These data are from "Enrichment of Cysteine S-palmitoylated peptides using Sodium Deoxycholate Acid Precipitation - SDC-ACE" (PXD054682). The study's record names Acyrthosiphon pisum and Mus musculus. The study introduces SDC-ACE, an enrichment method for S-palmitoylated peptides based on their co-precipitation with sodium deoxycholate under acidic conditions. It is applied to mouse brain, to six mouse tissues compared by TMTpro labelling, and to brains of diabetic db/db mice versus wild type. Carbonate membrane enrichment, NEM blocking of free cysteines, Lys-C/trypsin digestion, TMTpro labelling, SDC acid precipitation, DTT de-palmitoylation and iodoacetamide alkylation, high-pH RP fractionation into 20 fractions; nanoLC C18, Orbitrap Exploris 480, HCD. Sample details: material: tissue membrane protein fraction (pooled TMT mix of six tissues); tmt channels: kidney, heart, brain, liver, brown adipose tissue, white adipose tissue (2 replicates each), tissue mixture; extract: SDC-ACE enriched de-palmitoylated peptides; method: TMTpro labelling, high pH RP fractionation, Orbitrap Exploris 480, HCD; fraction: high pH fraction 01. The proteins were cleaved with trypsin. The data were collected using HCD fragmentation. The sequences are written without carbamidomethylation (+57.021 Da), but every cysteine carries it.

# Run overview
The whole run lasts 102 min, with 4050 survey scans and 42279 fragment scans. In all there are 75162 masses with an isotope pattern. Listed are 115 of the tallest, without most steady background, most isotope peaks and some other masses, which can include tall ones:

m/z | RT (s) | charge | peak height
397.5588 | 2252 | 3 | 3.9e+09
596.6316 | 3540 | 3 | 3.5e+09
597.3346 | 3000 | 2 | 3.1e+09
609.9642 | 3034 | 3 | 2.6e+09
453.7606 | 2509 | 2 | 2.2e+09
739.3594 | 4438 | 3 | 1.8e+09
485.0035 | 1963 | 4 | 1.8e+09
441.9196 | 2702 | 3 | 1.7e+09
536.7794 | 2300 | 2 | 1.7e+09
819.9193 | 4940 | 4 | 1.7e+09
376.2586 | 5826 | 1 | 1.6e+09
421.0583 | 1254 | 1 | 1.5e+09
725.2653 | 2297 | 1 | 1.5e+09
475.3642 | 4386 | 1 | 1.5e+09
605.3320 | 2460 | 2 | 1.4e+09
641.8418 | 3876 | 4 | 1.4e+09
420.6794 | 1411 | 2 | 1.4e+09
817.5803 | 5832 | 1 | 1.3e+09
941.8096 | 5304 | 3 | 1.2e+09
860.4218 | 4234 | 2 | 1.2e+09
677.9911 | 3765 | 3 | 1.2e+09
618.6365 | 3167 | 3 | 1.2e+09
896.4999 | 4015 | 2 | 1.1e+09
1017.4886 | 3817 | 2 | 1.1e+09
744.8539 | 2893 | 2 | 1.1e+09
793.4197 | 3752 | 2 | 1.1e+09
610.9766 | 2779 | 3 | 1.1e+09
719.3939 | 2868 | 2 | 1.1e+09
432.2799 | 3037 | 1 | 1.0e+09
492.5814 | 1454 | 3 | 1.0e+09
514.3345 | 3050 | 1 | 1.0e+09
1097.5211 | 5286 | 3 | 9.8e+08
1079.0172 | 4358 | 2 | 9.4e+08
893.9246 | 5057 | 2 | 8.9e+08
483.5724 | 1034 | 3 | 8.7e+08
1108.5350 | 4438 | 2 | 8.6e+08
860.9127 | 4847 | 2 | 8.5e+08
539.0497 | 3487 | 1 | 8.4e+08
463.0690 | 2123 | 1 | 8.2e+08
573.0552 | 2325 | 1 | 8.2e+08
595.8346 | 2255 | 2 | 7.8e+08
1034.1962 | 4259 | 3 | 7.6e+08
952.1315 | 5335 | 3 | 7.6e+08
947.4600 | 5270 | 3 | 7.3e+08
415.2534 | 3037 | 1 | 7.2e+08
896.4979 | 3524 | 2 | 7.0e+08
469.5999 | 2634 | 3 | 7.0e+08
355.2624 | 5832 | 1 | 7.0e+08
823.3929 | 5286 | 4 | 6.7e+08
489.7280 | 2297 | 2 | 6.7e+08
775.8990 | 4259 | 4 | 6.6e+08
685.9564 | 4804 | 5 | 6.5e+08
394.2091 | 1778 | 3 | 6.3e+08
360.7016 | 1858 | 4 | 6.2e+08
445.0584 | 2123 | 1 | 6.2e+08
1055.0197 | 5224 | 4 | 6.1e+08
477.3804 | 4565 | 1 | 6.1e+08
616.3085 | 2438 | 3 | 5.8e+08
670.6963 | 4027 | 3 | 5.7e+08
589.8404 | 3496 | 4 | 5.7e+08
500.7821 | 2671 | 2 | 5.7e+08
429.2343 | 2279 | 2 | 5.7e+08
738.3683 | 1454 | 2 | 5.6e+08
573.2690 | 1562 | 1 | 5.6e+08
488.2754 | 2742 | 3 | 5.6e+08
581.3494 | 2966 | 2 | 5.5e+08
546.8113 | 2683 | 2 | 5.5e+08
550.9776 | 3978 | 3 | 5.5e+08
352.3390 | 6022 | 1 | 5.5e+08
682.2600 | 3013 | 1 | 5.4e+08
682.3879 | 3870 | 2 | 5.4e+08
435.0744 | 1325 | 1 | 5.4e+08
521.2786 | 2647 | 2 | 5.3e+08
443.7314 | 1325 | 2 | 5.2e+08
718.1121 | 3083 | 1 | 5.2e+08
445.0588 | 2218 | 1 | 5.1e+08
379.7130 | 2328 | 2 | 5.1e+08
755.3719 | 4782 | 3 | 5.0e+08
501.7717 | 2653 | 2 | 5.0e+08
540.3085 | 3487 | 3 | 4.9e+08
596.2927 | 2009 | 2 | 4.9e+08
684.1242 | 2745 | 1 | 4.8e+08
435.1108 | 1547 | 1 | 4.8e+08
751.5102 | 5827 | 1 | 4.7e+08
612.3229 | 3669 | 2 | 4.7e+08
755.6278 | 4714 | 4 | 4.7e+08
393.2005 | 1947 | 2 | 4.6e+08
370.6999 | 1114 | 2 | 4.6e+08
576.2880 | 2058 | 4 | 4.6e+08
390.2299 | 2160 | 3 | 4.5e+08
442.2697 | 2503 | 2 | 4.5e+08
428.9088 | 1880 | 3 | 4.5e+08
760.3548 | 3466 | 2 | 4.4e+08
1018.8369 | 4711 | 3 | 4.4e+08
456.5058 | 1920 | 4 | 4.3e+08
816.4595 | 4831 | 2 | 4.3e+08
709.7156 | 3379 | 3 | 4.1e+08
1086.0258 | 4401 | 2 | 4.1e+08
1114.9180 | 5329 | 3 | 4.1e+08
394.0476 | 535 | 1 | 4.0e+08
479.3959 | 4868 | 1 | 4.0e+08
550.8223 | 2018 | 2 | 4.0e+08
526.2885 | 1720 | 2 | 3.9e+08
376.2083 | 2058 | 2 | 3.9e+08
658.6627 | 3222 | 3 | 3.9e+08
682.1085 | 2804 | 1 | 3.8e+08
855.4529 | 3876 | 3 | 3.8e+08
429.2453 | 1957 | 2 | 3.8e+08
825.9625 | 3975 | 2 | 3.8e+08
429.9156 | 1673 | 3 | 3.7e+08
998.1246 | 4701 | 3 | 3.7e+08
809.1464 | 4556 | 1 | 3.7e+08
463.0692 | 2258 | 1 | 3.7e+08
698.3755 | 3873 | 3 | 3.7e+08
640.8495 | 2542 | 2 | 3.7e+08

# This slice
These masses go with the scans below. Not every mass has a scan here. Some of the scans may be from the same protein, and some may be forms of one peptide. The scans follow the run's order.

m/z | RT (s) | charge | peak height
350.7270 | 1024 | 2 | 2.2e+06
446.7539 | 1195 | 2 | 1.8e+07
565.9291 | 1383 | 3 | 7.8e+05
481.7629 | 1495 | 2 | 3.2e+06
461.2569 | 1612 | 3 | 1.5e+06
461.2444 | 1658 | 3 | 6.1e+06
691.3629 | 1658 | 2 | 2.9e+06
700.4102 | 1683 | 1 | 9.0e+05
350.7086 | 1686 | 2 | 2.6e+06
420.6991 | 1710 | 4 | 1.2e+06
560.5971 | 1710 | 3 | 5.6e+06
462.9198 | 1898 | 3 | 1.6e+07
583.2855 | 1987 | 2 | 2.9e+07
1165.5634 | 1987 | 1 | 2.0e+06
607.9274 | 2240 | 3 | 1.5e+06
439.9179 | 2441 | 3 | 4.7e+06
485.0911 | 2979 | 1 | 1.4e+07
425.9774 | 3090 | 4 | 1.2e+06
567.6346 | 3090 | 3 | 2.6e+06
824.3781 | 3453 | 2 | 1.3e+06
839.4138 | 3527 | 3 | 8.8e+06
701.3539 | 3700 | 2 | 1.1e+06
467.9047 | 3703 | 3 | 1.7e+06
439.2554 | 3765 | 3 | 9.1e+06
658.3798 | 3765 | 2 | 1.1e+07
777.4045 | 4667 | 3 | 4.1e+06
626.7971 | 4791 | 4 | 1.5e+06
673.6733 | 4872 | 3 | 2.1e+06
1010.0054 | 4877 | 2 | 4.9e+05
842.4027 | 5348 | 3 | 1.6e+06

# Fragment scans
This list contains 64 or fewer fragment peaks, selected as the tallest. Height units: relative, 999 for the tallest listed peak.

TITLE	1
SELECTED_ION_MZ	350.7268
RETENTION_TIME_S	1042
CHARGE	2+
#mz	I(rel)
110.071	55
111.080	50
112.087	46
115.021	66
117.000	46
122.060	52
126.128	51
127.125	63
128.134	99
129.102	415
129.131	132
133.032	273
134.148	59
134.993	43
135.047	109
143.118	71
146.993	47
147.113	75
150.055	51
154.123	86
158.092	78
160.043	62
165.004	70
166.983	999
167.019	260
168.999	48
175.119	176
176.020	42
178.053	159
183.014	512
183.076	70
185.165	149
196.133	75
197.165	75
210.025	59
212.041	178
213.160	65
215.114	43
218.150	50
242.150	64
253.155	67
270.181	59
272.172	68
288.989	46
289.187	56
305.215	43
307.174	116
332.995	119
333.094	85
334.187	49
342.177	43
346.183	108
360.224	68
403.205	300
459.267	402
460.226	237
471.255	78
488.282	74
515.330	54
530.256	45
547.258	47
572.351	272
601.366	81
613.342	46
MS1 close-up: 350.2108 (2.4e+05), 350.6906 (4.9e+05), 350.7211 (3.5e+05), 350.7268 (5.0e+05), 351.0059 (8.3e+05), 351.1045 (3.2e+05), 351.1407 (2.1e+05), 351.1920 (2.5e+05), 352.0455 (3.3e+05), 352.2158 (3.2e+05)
Matched peaks: y1 +R (175.119), y5 (459.267), y6 +I (572.351), y1-NH3 (158.092), y2-NH3 (215.114), imm. R-NH3 (112.087)
Putative peptide: KIGAVGR - fairly high, 90%

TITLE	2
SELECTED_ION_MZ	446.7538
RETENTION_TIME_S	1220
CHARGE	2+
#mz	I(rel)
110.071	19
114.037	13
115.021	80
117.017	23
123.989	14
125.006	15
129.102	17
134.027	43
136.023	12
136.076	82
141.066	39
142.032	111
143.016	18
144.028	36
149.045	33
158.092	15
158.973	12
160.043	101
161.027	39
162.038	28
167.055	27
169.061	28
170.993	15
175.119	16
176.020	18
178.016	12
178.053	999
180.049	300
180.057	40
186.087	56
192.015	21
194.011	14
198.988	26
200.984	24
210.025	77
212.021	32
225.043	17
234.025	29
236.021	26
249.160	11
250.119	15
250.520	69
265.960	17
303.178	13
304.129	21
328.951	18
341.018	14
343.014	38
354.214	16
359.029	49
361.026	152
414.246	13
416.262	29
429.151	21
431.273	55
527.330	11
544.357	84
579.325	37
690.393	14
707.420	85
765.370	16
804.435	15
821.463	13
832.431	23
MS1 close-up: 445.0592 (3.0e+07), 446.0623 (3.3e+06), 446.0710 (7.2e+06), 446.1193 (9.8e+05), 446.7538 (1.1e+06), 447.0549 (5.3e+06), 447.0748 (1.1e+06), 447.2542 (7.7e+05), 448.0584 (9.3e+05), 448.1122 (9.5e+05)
Matched peaks: y3 +QRK (431.273), y4 +L (544.357), y5 +Y (707.420), y5++ (354.214), y6 +N (821.463), b2 +AN (186.087), y1-H2O (129.102), y3-NH3 (414.246), y4-NH3 (527.330), y5-NH3 (690.393), y6-NH3 (804.435), b2-NH3 (169.061), a2 (158.092), imm. Y (136.076)
Putative peptide: ANYLQRK - fairly high, 90%

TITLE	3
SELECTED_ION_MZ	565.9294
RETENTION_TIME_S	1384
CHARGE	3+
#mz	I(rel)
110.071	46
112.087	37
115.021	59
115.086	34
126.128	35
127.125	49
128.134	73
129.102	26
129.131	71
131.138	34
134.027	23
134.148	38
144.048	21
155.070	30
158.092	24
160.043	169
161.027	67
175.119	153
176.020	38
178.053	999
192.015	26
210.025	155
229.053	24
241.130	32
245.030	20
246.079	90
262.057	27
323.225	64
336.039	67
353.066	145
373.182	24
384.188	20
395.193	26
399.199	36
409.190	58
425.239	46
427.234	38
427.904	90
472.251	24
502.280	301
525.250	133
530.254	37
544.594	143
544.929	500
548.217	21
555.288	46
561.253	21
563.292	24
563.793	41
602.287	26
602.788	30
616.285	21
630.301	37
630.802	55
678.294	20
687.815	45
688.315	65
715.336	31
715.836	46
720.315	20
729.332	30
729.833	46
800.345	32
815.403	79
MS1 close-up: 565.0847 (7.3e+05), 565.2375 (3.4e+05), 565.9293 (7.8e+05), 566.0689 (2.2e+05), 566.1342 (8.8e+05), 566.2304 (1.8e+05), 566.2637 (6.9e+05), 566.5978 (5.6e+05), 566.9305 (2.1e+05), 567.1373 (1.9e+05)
Matched peaks: y1 +R (175.119), y4 +APE (472.251), b3 +TRD (373.182), b7++ (409.190), y1-NH3 (158.092), y3-NH3 (384.188), y5-CH4SO (555.288), y7-CH4SO (815.403), b2-NH3 (241.130), b7-NH3 (800.345), b12-H2O++ (687.815), p-CH4SO+++ (544.594), imm. R-NH3 (112.087), b12-H2O++ isotope (688.315)
Putative peptide: TRDAGCRPYM(ox)APER - fairly high, 90%

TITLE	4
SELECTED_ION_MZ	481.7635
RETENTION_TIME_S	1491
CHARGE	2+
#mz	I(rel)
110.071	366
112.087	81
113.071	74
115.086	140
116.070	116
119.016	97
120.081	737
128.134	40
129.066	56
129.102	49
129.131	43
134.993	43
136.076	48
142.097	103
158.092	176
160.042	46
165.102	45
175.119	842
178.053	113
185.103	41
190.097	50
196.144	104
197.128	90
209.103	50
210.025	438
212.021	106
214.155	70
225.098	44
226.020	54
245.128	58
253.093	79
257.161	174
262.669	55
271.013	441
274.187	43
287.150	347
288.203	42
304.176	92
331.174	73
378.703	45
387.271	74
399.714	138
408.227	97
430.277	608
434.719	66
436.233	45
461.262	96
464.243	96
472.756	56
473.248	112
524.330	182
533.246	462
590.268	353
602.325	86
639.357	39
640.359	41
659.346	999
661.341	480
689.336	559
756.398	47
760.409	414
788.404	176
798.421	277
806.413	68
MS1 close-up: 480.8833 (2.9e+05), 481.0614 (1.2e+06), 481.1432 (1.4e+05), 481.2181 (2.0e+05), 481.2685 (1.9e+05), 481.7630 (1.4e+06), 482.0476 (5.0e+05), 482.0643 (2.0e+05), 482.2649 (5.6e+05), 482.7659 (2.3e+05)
Matched peaks: y1 +R (175.119), y2 +V (274.187), y4 +GV (430.277), y6 +GD (602.325), y7 +G (659.346), y8++ +R (408.227), b2 +FR (304.176), b5 +GGD (533.246), b6 +G (590.268), b7 +V (689.336), b8 +V (788.404), y1-NH3 (158.092), y2-NH3 (257.161), y8-NH3 (798.421), y8-NH3++ (399.714), b2-NH3 (287.150), a7 (661.341), a8 (760.409), p-H2O++ (472.756), p-NH3++ (473.248), imm. R-NH3 (112.087), imm. F (120.081)
Putative peptide: FRGGDGVVR - high, 99%

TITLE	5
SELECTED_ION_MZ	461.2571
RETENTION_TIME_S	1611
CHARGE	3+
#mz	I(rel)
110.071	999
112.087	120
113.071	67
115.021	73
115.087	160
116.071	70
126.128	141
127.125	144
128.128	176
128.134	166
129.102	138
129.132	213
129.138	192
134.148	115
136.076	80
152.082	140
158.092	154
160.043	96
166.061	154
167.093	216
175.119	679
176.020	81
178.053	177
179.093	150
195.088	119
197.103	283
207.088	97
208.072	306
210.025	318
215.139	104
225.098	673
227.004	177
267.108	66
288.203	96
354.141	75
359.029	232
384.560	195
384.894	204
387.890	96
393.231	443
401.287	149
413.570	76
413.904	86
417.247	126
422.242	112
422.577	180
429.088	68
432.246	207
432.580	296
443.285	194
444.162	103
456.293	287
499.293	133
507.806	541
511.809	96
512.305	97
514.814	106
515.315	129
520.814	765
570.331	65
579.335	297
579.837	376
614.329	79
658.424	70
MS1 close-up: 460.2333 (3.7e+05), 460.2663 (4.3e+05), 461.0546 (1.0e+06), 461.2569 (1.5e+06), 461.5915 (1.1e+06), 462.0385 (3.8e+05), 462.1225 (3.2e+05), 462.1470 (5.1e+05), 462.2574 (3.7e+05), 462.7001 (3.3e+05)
Matched peaks: -
Putative peptide: not identified

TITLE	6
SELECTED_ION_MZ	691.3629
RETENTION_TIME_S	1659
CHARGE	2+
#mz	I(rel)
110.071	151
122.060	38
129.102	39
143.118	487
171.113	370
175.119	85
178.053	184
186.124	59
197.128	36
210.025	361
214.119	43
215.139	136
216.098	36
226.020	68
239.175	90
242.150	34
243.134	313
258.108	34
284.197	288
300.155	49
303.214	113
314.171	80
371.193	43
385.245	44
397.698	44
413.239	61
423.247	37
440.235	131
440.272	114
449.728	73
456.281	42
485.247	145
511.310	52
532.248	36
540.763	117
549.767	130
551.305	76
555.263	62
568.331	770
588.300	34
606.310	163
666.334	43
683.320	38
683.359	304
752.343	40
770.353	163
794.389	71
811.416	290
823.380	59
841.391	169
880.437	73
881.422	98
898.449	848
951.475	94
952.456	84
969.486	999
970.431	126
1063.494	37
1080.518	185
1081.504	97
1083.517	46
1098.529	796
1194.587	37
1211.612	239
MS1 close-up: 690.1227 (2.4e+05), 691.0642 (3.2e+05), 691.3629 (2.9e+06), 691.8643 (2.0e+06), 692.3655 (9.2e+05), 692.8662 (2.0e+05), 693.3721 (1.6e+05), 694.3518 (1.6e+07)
Matched peaks: y2 +RK (303.214), y3 +H (440.272), y4 +A (511.310), y5 +G (568.331), y6 +D (683.359), y7 +Q (811.416), y8 +S (898.449), y8++ (449.728), y9 +A (969.486), y9++ (485.247), y10 +E (1098.529), y10++ (549.767), y11 +L (1211.612), y11++ (606.310), b2 +GL (171.113), b3 +L (284.197), b4 +E (413.239), y1-H2O (129.102), y3-NH3 (423.247), y5-NH3 (551.305), y6-NH3 (666.334), y7-NH3 (794.389), y7-NH3++ (397.698), y8-H2O (880.437), y8-NH3 (881.422), y9-H2O (951.475), y9-NH3 (952.456), y10-H2O (1080.518), y10-NH3 (1081.504), y10-H2O++ (540.763), y11-NH3 (1194.587), a2 (143.118), a4 (385.245), internal LE-CO (215.139), internal SQ (216.098), internal LE (243.134), internal LEA (314.171), imm. H (110.071)
Putative peptide: GLLEASQDGAHRK - high, 99%

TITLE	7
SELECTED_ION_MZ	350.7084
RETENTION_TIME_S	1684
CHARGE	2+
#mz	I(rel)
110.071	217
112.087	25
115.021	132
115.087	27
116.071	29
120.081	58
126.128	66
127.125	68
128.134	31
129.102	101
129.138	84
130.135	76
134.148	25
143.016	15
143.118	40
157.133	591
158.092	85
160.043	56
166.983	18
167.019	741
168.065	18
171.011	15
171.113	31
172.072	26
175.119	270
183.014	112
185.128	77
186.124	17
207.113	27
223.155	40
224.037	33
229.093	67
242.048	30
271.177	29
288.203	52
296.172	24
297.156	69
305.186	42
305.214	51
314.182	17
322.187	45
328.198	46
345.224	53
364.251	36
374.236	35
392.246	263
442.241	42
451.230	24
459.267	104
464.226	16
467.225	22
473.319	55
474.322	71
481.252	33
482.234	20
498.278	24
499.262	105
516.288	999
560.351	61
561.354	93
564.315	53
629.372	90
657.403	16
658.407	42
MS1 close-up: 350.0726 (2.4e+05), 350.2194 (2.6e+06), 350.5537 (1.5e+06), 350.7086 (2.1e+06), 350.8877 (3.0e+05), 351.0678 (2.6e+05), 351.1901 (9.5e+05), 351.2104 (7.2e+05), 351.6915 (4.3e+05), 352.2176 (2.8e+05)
Matched peaks: y1 +R (175.119), y2 +L (288.203), y3 +G (345.224), y4 +N (459.267), y5 +G (516.288), y6 +L (629.372), b2 +AL (185.128), y1-NH3 (158.092), y2-NH3 (271.177), y3-NH3 (328.198), y4-NH3 (442.241), y5-NH3 (499.262), a2 (157.133), internal LG-CO (143.118), internal LG (171.113), internal GN (172.072), internal GNG (229.093), imm. R-NH3 (112.087)
Putative peptide: ALGNGLR - high, 99%

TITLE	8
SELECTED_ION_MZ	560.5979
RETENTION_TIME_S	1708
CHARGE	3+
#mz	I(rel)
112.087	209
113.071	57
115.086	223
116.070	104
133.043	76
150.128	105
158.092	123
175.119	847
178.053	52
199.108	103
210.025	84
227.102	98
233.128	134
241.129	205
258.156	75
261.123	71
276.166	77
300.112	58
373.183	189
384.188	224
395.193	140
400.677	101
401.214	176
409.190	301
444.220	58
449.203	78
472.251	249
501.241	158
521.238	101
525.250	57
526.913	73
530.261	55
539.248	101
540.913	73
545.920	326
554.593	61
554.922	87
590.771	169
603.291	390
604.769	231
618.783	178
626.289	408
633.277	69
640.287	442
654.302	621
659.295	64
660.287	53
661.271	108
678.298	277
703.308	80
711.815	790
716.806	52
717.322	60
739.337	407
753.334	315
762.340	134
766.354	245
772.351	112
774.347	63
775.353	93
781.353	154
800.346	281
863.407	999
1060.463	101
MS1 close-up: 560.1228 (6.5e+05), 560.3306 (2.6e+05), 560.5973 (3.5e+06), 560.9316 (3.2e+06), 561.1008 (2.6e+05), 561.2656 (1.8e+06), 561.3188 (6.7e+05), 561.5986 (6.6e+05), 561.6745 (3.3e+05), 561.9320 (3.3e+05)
Against scan 3, the neutral mass is about 15.99 Da lighter. Shared peaks include scan 3's b3, b7++, y1 and y4.
Matched peaks: y1 +R (175.119), y3 +PE (401.214), y4 +A (472.251), y5 +M (603.291), y6 +Y (766.354), y7 +P (863.407), y10++ +GCR (618.783), y11++ +A (654.302), y12++ +D (711.815), y13+++ +R (526.913), b2 +TR (258.156), b3 +D (373.183), b4 +A (444.220), b5 +G (501.241), b6 +C (661.271), b7++ +R (409.190), b9++ +PY (539.248), b10++ +M (604.769), b11++ +A (640.287), b13++ +PE (753.334), y1-NH3 (158.092), y3-NH3 (384.188), y12-NH3++ (703.308), y13-NH3++ (781.353), b2-NH3 (241.129), b7-NH3 (800.346), b7-NH3++ (400.677), b8-NH3++ (449.203), b9-NH3 (1060.463), a6 (633.277), p-H2O+++ (554.593), p-NH3+++ (554.922), internal PE-CO (199.108), internal PE (227.102), internal PY-CO (233.128), internal PY (261.123), imm. R-NH3 (112.087), imm. C(cam) (133.043)
Putative peptide: TRDAGCRPYMAPER - high, 99%

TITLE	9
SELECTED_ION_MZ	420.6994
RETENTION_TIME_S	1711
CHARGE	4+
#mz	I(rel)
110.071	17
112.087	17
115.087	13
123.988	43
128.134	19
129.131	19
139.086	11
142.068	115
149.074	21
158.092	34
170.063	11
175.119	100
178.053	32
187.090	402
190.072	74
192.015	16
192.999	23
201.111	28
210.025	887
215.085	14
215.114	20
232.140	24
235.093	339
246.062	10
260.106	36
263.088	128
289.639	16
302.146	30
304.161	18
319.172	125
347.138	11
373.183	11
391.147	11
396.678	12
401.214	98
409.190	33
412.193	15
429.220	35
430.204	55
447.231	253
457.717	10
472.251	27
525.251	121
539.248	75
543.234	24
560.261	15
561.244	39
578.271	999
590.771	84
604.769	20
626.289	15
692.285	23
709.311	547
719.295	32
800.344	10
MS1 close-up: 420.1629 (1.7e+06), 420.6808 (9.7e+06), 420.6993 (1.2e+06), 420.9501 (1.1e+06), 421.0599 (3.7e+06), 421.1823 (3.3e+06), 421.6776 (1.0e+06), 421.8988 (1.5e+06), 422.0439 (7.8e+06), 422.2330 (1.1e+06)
Same neutral mass as scan 8, at another charge and at about the same time. Shared peaks include scan 8's b3, b7++, b9++, b10++, y1, y3 and y4.
Matched peaks: y1 +R (175.119), y2 +E (304.161), y3 +P (401.214), y3++ (201.111), y4 +A (472.251), y5++ +M (302.146), b3 +TRD (373.183), b7++ (409.190), b8++ +P (457.717), b9++ +Y (539.248), b10++ +M (604.769), y1-NH3 (158.092), b7-NH3 (800.344), imm. R-NH3 (112.087)
Putative peptide: TRDAGCRPYMAPER - fairly high, 90%

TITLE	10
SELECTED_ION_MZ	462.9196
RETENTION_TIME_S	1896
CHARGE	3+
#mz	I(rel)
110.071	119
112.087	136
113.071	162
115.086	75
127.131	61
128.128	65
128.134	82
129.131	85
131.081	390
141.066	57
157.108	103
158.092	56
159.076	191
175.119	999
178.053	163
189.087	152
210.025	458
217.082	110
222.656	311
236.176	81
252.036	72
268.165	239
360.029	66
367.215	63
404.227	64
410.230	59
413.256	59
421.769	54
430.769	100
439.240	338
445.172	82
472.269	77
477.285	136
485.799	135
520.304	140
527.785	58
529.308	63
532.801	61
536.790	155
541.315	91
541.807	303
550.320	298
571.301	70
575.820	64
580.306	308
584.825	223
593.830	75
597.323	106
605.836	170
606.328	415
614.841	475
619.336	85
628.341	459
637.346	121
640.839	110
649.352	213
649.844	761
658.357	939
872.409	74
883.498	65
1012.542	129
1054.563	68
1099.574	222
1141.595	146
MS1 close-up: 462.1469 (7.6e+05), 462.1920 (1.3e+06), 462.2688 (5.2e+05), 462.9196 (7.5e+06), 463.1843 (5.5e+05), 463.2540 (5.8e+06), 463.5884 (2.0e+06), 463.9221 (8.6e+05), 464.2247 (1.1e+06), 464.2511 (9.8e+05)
Matched peaks: y1 +R (175.119), y3++ +RL (222.656), y9++ (536.790), y10++ +R (614.841), y10+++ (410.230), b2 +TG (159.076), b3++ +R (158.092), y1-H2O (157.108), y9-H2O (1054.563), y9-H2O++ (527.785), y10-H2O++ (605.836), y10-NH3++ (606.328), b2-H2O (141.066), a2 (131.081), imm. H (110.071), imm. R-NH3 (112.087)
Putative peptide: TGRAHGPHERLR - very low, 25%

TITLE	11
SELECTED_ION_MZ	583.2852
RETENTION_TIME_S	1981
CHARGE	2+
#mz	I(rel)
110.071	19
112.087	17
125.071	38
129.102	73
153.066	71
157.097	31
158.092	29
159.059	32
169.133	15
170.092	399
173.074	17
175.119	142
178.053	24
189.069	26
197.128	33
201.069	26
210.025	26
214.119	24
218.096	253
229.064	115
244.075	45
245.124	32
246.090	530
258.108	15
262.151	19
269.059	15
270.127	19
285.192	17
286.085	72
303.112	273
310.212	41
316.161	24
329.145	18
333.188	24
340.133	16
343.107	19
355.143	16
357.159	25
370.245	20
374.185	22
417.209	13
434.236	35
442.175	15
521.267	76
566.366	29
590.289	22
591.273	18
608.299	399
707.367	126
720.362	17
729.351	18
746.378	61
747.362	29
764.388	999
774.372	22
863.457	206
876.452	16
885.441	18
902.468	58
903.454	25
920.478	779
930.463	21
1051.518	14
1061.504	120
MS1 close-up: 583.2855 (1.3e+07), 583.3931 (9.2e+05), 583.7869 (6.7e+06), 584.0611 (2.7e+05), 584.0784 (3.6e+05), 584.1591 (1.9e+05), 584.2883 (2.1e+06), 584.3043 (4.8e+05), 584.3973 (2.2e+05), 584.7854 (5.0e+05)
Matched peaks: y1 +R (175.119), y2 +S (262.151), y3 +A (333.188), y4 +T (434.236), y5 +S (521.267), y6 +S (608.299), y7 +V (707.367), y8 +G (764.388), y9 +V (863.457), y10 +G (920.478), y11 +M (1051.518), b2 +NM (246.090), b3 +G (303.112), y1-NH3 (158.092), y2-NH3 (245.124), y3-NH3 (316.161), y4-NH3 (417.209), y6-H2O (590.289), y6-NH3 (591.273), y8-H2O (746.378), y8-NH3 (747.362), y8-NH3++ (374.185), y10-H2O (902.468), y10-NH3 (903.454), b2-NH3 (229.064), b3-NH3 (286.085), b5-NH3 (442.175), a2 (218.096), internal GV-CO (129.102), internal GV (157.097), internal MG (189.069), internal GVG (214.119), imm. R-NH3 (112.087)
Putative peptide: NMGVGVSSTASR - high, 99%

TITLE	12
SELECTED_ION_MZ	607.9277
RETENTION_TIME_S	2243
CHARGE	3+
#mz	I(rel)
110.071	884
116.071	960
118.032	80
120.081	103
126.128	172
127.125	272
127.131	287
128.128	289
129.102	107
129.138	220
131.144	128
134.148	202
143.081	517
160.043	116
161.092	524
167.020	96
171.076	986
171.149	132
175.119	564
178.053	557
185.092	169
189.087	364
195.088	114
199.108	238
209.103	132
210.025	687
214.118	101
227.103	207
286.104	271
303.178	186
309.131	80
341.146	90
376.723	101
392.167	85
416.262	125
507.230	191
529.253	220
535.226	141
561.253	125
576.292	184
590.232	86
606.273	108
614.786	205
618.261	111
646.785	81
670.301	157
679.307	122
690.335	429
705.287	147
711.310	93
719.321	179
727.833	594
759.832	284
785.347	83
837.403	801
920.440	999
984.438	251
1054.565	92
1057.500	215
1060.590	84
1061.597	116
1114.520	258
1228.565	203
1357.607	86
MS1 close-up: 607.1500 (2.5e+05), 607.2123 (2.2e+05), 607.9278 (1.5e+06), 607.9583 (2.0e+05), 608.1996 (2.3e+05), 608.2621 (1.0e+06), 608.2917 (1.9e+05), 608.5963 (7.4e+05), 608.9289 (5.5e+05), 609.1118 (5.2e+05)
Matched peaks: y1 +R (175.119), y2 +Q (303.178), y3 +I (416.262), y4 +C (576.292), y5 +N (690.335), y6 +F (837.403), y7 +M(ox) (984.438), y8++ +H (561.253), y10++ +NG (646.785), y11++ +E (711.310), y12++ +P (759.832), b2 +ST (189.087), y7-CH4SO (920.440), y8-CH4SO (1057.500), y8-CH4SO++ (529.253), y9-CH4SO (1114.520), y10-CH4SO (1228.565), y10-CH4SO++ (614.786), y11-CH4SO (1357.607), y11-CH4SO++ (679.307), y12-CH4SO++ (727.833), b2-H2O (171.076), b3-H2O (286.104), a2 (161.092), internal NGH (309.131), internal PEN (341.146), internal PENGH (535.226), imm. H (110.071), imm. F (120.081)
Putative peptide: STDPENGHM(ox)FNCIQR - high, 99%

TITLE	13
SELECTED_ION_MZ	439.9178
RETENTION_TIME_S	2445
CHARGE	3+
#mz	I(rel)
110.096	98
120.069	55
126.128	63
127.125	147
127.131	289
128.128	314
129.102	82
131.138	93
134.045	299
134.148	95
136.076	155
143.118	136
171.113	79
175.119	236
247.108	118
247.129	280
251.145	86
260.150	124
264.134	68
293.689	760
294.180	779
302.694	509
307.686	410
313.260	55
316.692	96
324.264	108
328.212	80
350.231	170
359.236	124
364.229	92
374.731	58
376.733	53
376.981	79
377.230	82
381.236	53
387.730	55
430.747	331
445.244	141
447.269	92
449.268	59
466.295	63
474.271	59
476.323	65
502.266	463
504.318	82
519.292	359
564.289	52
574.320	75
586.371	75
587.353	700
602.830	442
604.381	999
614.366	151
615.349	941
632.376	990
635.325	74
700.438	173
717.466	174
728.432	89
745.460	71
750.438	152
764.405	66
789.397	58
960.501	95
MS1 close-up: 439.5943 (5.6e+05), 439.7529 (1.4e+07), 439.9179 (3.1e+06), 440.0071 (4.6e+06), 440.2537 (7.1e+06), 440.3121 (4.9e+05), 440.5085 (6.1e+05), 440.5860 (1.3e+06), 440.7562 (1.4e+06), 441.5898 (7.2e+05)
Matched peaks: y1 +R (175.119), y6 (764.405), y10++ (574.320), y11++ +G (602.830), b2 +IG (171.113), y8-NH3 (960.501), a2 (143.118), imm. Y (136.076)
Putative peptide: IGAVGRANYLQR - low, 50%

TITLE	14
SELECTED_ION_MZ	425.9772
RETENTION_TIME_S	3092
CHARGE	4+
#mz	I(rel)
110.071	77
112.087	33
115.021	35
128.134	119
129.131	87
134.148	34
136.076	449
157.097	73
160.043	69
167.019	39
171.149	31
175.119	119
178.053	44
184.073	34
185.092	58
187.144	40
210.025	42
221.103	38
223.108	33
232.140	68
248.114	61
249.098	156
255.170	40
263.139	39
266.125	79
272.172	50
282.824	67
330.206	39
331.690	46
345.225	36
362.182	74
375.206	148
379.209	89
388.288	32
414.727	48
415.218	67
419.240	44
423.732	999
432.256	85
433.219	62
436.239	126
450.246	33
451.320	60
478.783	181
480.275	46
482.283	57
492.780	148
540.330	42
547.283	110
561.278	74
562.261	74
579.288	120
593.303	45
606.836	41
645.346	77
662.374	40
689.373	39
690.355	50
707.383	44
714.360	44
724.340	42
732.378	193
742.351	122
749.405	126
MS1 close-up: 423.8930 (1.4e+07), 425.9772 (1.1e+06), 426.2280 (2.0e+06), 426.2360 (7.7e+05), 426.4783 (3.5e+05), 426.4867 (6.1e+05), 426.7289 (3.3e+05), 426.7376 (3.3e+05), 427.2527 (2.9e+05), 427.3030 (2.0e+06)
Matched peaks: y1 +R (175.119), y2 +P (272.172), y5 +YAR (662.374), y5++ (331.690), y6 +S (749.405), y6++ (375.206), y7++ +P (423.732), y7+++ (282.824), y8++ +L (480.275), b2 +QH (266.125), b3 +I (379.209), b4 +A (450.246), b5 +E (579.288), b6 +Y (742.351), y4-NH3 (482.283), y5-NH3 (645.346), y6-NH3 (732.378), y7-H2O++ (414.727), y7-NH3++ (415.218), b2-H2O (248.114), b2-NH3 (249.098), b3-NH3 (362.182), b4-NH3 (433.219), b5-H2O (561.278), b5-NH3 (562.261), b6-H2O (724.340), a6 (714.360), internal PS-CO (157.097), internal PS (185.092), imm. H (110.071), imm. R-NH3 (112.087), imm. Y (136.076)
Putative peptide: QHIAEYLPSYARPR - high, 99%

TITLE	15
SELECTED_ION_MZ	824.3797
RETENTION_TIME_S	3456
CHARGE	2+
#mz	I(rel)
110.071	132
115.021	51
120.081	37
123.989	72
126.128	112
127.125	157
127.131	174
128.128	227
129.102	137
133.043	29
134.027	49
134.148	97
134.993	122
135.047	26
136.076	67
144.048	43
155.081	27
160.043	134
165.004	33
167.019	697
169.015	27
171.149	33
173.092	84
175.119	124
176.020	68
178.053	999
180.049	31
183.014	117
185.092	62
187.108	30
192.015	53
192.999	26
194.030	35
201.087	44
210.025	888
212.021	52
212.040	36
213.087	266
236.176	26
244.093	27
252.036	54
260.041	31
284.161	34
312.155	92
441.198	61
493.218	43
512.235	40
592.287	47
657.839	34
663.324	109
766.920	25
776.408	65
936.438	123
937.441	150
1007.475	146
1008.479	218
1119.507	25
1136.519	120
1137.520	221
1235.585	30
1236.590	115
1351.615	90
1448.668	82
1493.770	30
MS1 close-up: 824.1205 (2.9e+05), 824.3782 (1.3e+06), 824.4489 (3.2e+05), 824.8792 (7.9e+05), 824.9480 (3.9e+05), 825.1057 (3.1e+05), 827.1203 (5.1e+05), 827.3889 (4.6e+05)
Matched peaks: y1 +R (175.119), y4 +CSA (493.218), y5 +V (592.287), y6 +A (663.324), y7 +I (776.408), y8 +C (936.438), y9 +A (1007.475), y10 +E (1136.519), y11 +V (1235.585), b2 +AE (201.087), b5 +PDV (512.235), b11-H2O (1137.520), a2 (173.092), imm. C(cam) (133.043)
Putative peptide: AEPDVEACIAVCSAR - high, 99%

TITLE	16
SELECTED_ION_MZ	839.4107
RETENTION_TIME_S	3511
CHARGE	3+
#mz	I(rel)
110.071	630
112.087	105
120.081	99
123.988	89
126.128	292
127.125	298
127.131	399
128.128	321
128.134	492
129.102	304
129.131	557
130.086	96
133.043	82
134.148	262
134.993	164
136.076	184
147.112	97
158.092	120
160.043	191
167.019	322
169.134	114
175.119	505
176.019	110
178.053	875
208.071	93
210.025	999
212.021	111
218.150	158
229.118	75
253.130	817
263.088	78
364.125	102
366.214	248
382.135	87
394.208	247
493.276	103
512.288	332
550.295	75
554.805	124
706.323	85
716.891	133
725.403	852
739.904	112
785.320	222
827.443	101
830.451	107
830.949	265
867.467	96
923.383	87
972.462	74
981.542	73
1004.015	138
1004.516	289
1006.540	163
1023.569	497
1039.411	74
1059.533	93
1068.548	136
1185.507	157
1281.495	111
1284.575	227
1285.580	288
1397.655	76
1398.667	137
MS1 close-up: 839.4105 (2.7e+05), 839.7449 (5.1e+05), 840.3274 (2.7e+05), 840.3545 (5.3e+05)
Matched peaks: y1 +R (175.119), y8 (827.443), y10 +PV (1023.569), y10++ (512.288), y14++ (739.904), y19++ (1004.015), b3 +EDH (382.135), b8 (923.383), b11 +DEN (1281.495), y1-NH3 (158.092), y10-NH3 (1006.540), y20-NH3++ (1059.533), b3-H2O (364.125), imm. H (110.071), imm. R-NH3 (112.087), y19++ isotope (1004.516)
Putative peptide: EDHQGENLDENLVPVAAAEGRPR - fairly high, 90%

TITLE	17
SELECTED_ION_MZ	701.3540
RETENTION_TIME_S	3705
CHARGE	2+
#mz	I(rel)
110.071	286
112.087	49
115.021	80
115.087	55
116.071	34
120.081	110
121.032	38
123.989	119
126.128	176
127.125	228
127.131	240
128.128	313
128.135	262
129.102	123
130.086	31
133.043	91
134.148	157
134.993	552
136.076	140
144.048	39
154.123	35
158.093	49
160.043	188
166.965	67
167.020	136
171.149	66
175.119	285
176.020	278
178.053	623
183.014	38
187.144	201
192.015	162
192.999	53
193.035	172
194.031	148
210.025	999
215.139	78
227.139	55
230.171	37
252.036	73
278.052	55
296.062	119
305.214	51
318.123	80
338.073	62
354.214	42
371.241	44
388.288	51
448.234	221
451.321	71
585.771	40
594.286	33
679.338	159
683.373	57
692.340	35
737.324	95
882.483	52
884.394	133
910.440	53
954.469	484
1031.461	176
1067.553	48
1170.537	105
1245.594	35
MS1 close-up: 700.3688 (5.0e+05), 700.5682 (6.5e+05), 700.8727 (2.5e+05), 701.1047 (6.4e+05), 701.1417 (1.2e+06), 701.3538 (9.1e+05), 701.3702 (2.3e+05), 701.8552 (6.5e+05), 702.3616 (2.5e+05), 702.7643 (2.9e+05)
Matched peaks: y1 +R (175.119), y3 +IC (448.234), y6 +SSD (737.324), y7 +F (884.394), y8 +F (1031.461), y9++ +R (594.286), b2 +TL (215.139), b3 +R (371.241), b8 (954.469), b9 +I (1067.553), y1-NH3 (158.093), y2-NH3 (318.123), y9-NH3 (1170.537), y9-NH3++ (585.771), b3-NH3 (354.214), a2 (187.144), p-H2O++ (692.340), imm. R-NH3 (112.087), imm. F (120.081), imm. C(cam) (133.043)
Putative peptide: TLRFFSSDICR - high, 99%

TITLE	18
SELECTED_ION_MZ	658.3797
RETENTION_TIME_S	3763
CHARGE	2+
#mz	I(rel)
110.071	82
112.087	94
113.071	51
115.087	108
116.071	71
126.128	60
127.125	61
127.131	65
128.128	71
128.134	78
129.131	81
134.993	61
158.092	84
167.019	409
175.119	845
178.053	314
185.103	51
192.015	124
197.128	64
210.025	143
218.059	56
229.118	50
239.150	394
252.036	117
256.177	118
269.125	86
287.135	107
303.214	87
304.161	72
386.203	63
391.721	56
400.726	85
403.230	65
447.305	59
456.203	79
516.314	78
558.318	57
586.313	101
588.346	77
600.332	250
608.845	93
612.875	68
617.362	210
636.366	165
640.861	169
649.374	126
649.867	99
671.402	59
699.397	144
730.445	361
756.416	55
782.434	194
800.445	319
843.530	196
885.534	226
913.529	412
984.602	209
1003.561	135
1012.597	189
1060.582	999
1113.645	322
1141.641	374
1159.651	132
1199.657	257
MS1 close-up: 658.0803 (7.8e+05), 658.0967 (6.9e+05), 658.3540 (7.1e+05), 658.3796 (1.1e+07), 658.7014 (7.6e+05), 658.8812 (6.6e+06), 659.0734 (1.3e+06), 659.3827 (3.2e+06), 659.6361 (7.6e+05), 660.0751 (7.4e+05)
Matched peaks: y1 +R (175.119), y2 +E (304.161), y3 +V (403.230), y4 +L (516.314), y5 +T (617.362), y6 +L (730.445), y7 +I (843.530), y8 +C (1003.561), y9 +G (1060.582), y10++ +R (608.845), b2 +VR (256.177), b5 +GCI (586.313), b6 +L (699.397), b7 +T (800.445), b7++ (400.726), b8 +L (913.529), b9 +V (1012.597), b10 +E (1141.641), y1-NH3 (158.092), y2-NH3 (287.135), y3-NH3 (386.203), y5-NH3 (600.332), y10-NH3 (1199.657), b2-NH3 (239.150), b4-NH3 (456.203), b7-H2O (782.434), b7-H2O++ (391.721), a5 (558.318), a6 (671.402), a8 (885.534), a9 (984.602), a10 (1113.645), p-H2O++ (649.374), p-NH3++ (649.867), internal GC (218.059), internal VE (229.118), imm. R-NH3 (112.087)
Putative peptide: VRGCILTLVER - high, 99%

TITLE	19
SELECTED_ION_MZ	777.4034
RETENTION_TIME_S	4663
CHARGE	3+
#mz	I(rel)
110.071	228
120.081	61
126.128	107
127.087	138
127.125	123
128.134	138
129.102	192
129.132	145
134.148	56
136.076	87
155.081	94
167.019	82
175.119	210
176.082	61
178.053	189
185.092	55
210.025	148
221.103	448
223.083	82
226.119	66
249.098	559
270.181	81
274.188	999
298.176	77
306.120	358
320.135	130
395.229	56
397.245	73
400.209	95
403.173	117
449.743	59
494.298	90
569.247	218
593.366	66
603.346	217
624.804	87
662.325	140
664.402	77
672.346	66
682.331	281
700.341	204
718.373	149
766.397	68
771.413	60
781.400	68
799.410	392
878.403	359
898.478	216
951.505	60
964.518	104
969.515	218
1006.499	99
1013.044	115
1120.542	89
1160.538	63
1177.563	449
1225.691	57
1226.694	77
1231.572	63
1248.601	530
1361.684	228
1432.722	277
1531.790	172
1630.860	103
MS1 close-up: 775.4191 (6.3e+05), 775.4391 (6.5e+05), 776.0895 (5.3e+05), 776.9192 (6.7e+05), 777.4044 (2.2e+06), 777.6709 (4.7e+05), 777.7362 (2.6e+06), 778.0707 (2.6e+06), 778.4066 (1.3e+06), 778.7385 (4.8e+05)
Matched peaks: y1 +R (175.119), y2 +V (274.188), y5 +LTD (603.346), y6 +D (718.373), y7 +C (878.403), y8 +K (1006.499), y9 +N (1120.542), y10 +G (1177.563), y11 +A (1248.601), y11++ (624.804), y12 +I (1361.684), y13 +A (1432.722), y14 +V (1531.790), y14++ (766.397), y15 +V (1630.860), y18++ +PSI (964.518), y19++ +P (1013.044), b2 +(pyro)-QH (249.098), b3 +G (306.120), b4 +P (403.173), b7 +PSI (700.341), b8 +V (799.410), b8++ (400.209), b9 +V (898.478), b9++ (449.743), b10 +A (969.515), y10-NH3 (1160.538), y11-NH3 (1231.572), y12-H2O++ (672.346), b6-H2O (569.247), b7-H2O (682.331), b8-H2O (781.400), b10-H2O (951.505), a2 (221.103), a8 (771.413), internal GP-CO (127.087), internal GP (155.081), internal PS (185.092), internal VVA (270.181), internal PSI (298.176), internal PPSI (395.229), internal PSIV (397.245), internal PPSIV (494.298), internal PPSIVV (593.366), imm. H (110.071)
Putative peptide: (pyro)-QHGPPSIVVAIAGNKCDLTDVR - high, 99%

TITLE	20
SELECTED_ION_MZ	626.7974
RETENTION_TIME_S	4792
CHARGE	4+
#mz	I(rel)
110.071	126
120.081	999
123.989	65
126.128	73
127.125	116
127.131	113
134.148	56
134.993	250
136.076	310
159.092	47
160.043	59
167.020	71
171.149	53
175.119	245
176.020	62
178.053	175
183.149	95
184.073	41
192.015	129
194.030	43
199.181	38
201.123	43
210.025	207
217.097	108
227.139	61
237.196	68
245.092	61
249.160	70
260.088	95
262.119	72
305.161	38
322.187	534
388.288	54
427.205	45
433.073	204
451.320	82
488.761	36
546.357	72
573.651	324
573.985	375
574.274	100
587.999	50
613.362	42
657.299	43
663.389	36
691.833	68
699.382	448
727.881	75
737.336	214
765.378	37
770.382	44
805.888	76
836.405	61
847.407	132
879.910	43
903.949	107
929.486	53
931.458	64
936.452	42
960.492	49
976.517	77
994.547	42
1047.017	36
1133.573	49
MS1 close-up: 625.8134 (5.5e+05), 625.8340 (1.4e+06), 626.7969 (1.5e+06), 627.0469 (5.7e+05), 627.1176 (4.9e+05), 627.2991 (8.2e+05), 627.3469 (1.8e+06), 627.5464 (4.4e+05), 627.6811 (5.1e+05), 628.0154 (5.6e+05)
Matched peaks: y1 +R (175.119), y3 +HD (427.205), y4 +F (574.274), y5 +Y (737.336), y6 +V (836.405), y10++ (691.833), y12++ +ID (805.888), b2 +FN (262.119), b2-NH3 (245.092), internal SGD (260.088), imm. H (110.071), imm. F (120.081), imm. Y (136.076)
Putative peptide: FNSGDLLM(ox)IDRENFVYFHDR - fairly high, 90%

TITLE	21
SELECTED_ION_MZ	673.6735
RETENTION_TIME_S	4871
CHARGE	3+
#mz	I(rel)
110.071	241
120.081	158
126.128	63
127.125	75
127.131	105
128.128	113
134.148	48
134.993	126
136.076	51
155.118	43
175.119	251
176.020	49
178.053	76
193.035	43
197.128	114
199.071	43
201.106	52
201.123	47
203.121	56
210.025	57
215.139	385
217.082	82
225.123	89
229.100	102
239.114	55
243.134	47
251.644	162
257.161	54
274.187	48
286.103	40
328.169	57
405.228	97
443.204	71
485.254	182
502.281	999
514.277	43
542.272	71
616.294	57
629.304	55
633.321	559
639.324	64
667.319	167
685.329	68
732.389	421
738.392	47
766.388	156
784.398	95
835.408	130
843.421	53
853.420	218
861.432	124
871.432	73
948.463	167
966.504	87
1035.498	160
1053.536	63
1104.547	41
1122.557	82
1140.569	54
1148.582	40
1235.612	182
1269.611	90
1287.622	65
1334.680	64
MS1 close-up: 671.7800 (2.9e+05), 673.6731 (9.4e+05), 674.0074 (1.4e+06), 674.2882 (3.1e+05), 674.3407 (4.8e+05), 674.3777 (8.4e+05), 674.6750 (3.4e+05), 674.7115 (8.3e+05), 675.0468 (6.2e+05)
Matched peaks: y1 +R (175.119), y2 +V (274.187), y3 +M (405.228), y4 +P (502.281), y4++ (251.644), y5 +M (633.321), y6 +V (732.389), y7 +E (861.432), y8 +S (948.463), y9 +S (1035.498), y10 +L (1148.582), y11 +S (1235.612), y12 +V (1334.680), b2 +EL (243.134), b6 (685.329), b7 +V (784.398), b8 +S (871.432), b12 (1287.622), y2-NH3 (257.161), y4-NH3 (485.254), y5-NH3 (616.294), y7-H2O (843.421), b2-H2O (225.123), b6-H2O (667.319), b7-H2O (766.388), b8-H2O (853.420), b9-H2O (966.504), b10-H2O (1053.536), b11-H2O (1140.569), b12-H2O (1269.611), a2 (215.139), internal SE-H2O (199.071), internal MP-CO (201.106), internal SL (201.123), internal SE (217.082), internal MP (229.100), internal TH (239.114), internal VMP (328.169), internal GFTH (443.204), imm. H (110.071), imm. F (120.081)
Putative peptide: ELGFTHVSLSSEVMPMVR - high, 99%

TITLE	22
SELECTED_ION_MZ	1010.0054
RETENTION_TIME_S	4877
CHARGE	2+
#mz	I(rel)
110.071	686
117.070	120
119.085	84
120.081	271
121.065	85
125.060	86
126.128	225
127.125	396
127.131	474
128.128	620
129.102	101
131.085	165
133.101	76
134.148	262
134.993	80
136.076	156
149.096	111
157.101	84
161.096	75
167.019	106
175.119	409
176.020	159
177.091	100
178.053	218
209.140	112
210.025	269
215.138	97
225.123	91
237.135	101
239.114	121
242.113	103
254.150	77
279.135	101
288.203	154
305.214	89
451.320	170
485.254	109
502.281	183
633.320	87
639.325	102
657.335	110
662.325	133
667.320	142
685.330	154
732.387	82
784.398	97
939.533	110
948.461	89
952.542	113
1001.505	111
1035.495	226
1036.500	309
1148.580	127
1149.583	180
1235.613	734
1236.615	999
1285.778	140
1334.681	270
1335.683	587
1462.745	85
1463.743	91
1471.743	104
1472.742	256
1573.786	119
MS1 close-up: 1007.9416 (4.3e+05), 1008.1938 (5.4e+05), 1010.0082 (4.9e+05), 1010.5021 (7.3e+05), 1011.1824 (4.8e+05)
Same neutral mass as scan 21, at another charge and at about the same time. Recurring here: scan 21's y4, y5, y6, y8, y9, y10, y11 and y12.
Matched peaks: y1 +R (175.119), y4 +PMV (502.281), y5 +M (633.320), y6 +V (732.387), y8 +SE (948.461), y9 +S (1035.495), y10 +L (1148.580), y11 +S (1235.613), y12 +V (1334.681), y13 +H (1471.743), b6 (685.330), b7 +V (784.398), y4-NH3 (485.254), b2-H2O (225.123), b6-H2O (667.320), a2 (215.138), a6 (657.335), imm. H (110.071), imm. F (120.081), y10 isotope (1149.583), y11 isotope (1236.615)
Putative peptide: ELGFTHVSLSSEVMPMVR - high, 99%

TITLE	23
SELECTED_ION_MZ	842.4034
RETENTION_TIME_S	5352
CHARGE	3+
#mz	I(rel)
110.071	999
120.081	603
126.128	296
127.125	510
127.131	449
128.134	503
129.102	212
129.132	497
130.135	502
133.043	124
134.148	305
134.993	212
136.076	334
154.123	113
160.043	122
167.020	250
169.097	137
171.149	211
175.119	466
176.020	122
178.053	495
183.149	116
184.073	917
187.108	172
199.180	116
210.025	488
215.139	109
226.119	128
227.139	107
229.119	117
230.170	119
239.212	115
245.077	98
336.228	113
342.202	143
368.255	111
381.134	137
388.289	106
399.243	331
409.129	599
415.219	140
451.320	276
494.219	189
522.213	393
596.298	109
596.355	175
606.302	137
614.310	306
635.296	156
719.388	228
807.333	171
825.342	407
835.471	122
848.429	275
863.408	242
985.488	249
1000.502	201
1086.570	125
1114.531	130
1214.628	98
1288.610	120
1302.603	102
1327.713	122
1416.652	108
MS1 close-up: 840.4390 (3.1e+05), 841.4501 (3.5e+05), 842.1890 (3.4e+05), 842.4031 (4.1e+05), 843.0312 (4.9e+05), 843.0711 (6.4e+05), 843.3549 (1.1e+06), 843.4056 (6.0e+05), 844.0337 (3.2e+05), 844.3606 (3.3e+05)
Matched peaks: y1 +R (175.119), y5 (606.302), y6 +L (719.388), y7 +E (848.429), y8 +H (985.488), y9 +E (1114.531), y11 +ST (1302.603), y12 +N (1416.652), b3 +(pyro)-QCH (409.129), b4 +L (522.213), b5 +L (635.296), b7 +LD (863.408), a3 (381.134), a4 (494.219), internal LLD (342.202), imm. H (110.071), imm. F (120.081), imm. C(cam) (133.043)
Putative peptide: (pyro)-QCHLLLDVFNSTEHELTVCAR - high, 99%

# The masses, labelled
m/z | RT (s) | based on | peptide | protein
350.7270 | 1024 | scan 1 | KIGAVGR | Slc27a2
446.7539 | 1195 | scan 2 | ANYLQRK | Slc27a2
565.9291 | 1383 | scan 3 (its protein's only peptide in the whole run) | TRDAGCRPYM(ox)APER | Map2k4 (rests on one peptide)
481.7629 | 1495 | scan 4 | FRGGDGVVR | Oplah
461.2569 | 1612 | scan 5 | unassigned | -
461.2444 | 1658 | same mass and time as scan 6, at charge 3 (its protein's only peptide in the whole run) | GLLEASQDGAHRK | Hhatl (rests on one peptide)
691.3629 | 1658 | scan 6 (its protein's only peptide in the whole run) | GLLEASQDGAHRK | Hhatl (rests on one peptide)
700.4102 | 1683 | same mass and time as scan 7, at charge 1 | ALGNGLR | Slc27a2 (or a close relative)
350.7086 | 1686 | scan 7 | ALGNGLR | Slc27a2 (or a close relative)
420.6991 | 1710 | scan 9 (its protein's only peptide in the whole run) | TRDAGCRPYMAPER | Map2k4 (rests on one peptide)
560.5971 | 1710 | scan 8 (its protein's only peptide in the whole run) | TRDAGCRPYMAPER | Map2k4 (rests on one peptide)
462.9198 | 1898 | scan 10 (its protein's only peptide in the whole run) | TGRAHGPHERLR (only a guess) | Tmem200b, if the peptide is right (rests on one peptide)
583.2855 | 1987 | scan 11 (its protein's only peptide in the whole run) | NMGVGVSSTASR | Slc22a5 (or a close relative) (rests on one peptide)
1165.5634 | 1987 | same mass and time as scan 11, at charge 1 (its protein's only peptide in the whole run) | NMGVGVSSTASR | Slc22a5 (or a close relative) (rests on one peptide)
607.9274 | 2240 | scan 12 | STDPENGHM(ox)FNCIQR | Mgst3
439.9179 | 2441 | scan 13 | IGAVGRANYLQR (uncertain) | Slc27a2, if the peptide is right
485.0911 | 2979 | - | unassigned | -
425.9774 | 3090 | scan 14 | QHIAEYLPSYARPR | Slc27a2
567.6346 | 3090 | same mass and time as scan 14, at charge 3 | QHIAEYLPSYARPR | Slc27a2
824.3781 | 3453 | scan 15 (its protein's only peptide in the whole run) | AEPDVEACIAVCSAR | Arhgef17 (rests on one peptide)
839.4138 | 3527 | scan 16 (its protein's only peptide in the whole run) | EDHQGENLDENLVPVAAAEGRPR | Amfr (rests on one peptide)
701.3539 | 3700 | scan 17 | TLRFFSSDICR | Cd36
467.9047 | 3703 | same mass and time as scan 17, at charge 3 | TLRFFSSDICR | Cd36
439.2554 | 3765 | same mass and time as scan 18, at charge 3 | VRGCILTLVER | Eif3c
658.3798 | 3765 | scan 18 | VRGCILTLVER | Eif3c
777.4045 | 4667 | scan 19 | (pyro)-QHGPPSIVVAIAGNKCDLTDVR | Rab22a
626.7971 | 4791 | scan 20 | FNSGDLLM(ox)IDRENFVYFHDR | Slc27a2
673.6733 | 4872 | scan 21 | ELGFTHVSLSSEVMPMVR | Oplah
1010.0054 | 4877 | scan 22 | ELGFTHVSLSSEVMPMVR | Oplah
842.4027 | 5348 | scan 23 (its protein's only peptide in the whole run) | (pyro)-QCHLLLDVFNSTEHELTVCAR | Trappc9 (rests on one peptide)

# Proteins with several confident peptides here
- Scans 1, 2, 7, 14 and 20: 5 peptides of Long-chain fatty acid transport protein 2 (Slc27a2, O35488). These scans cover residues 336-342, 377-390, 461-480 and 544-557 of its 620 residues. 1 of the peptides could also come from a close relative. Scan 13 may belong here too.
- Scans 4, 21 and 22: 2 peptides of 5-oxoprolinase (Oplah, Q8K010). These scans cover residues 210-227 and 1174-1182 of its 1288 residues.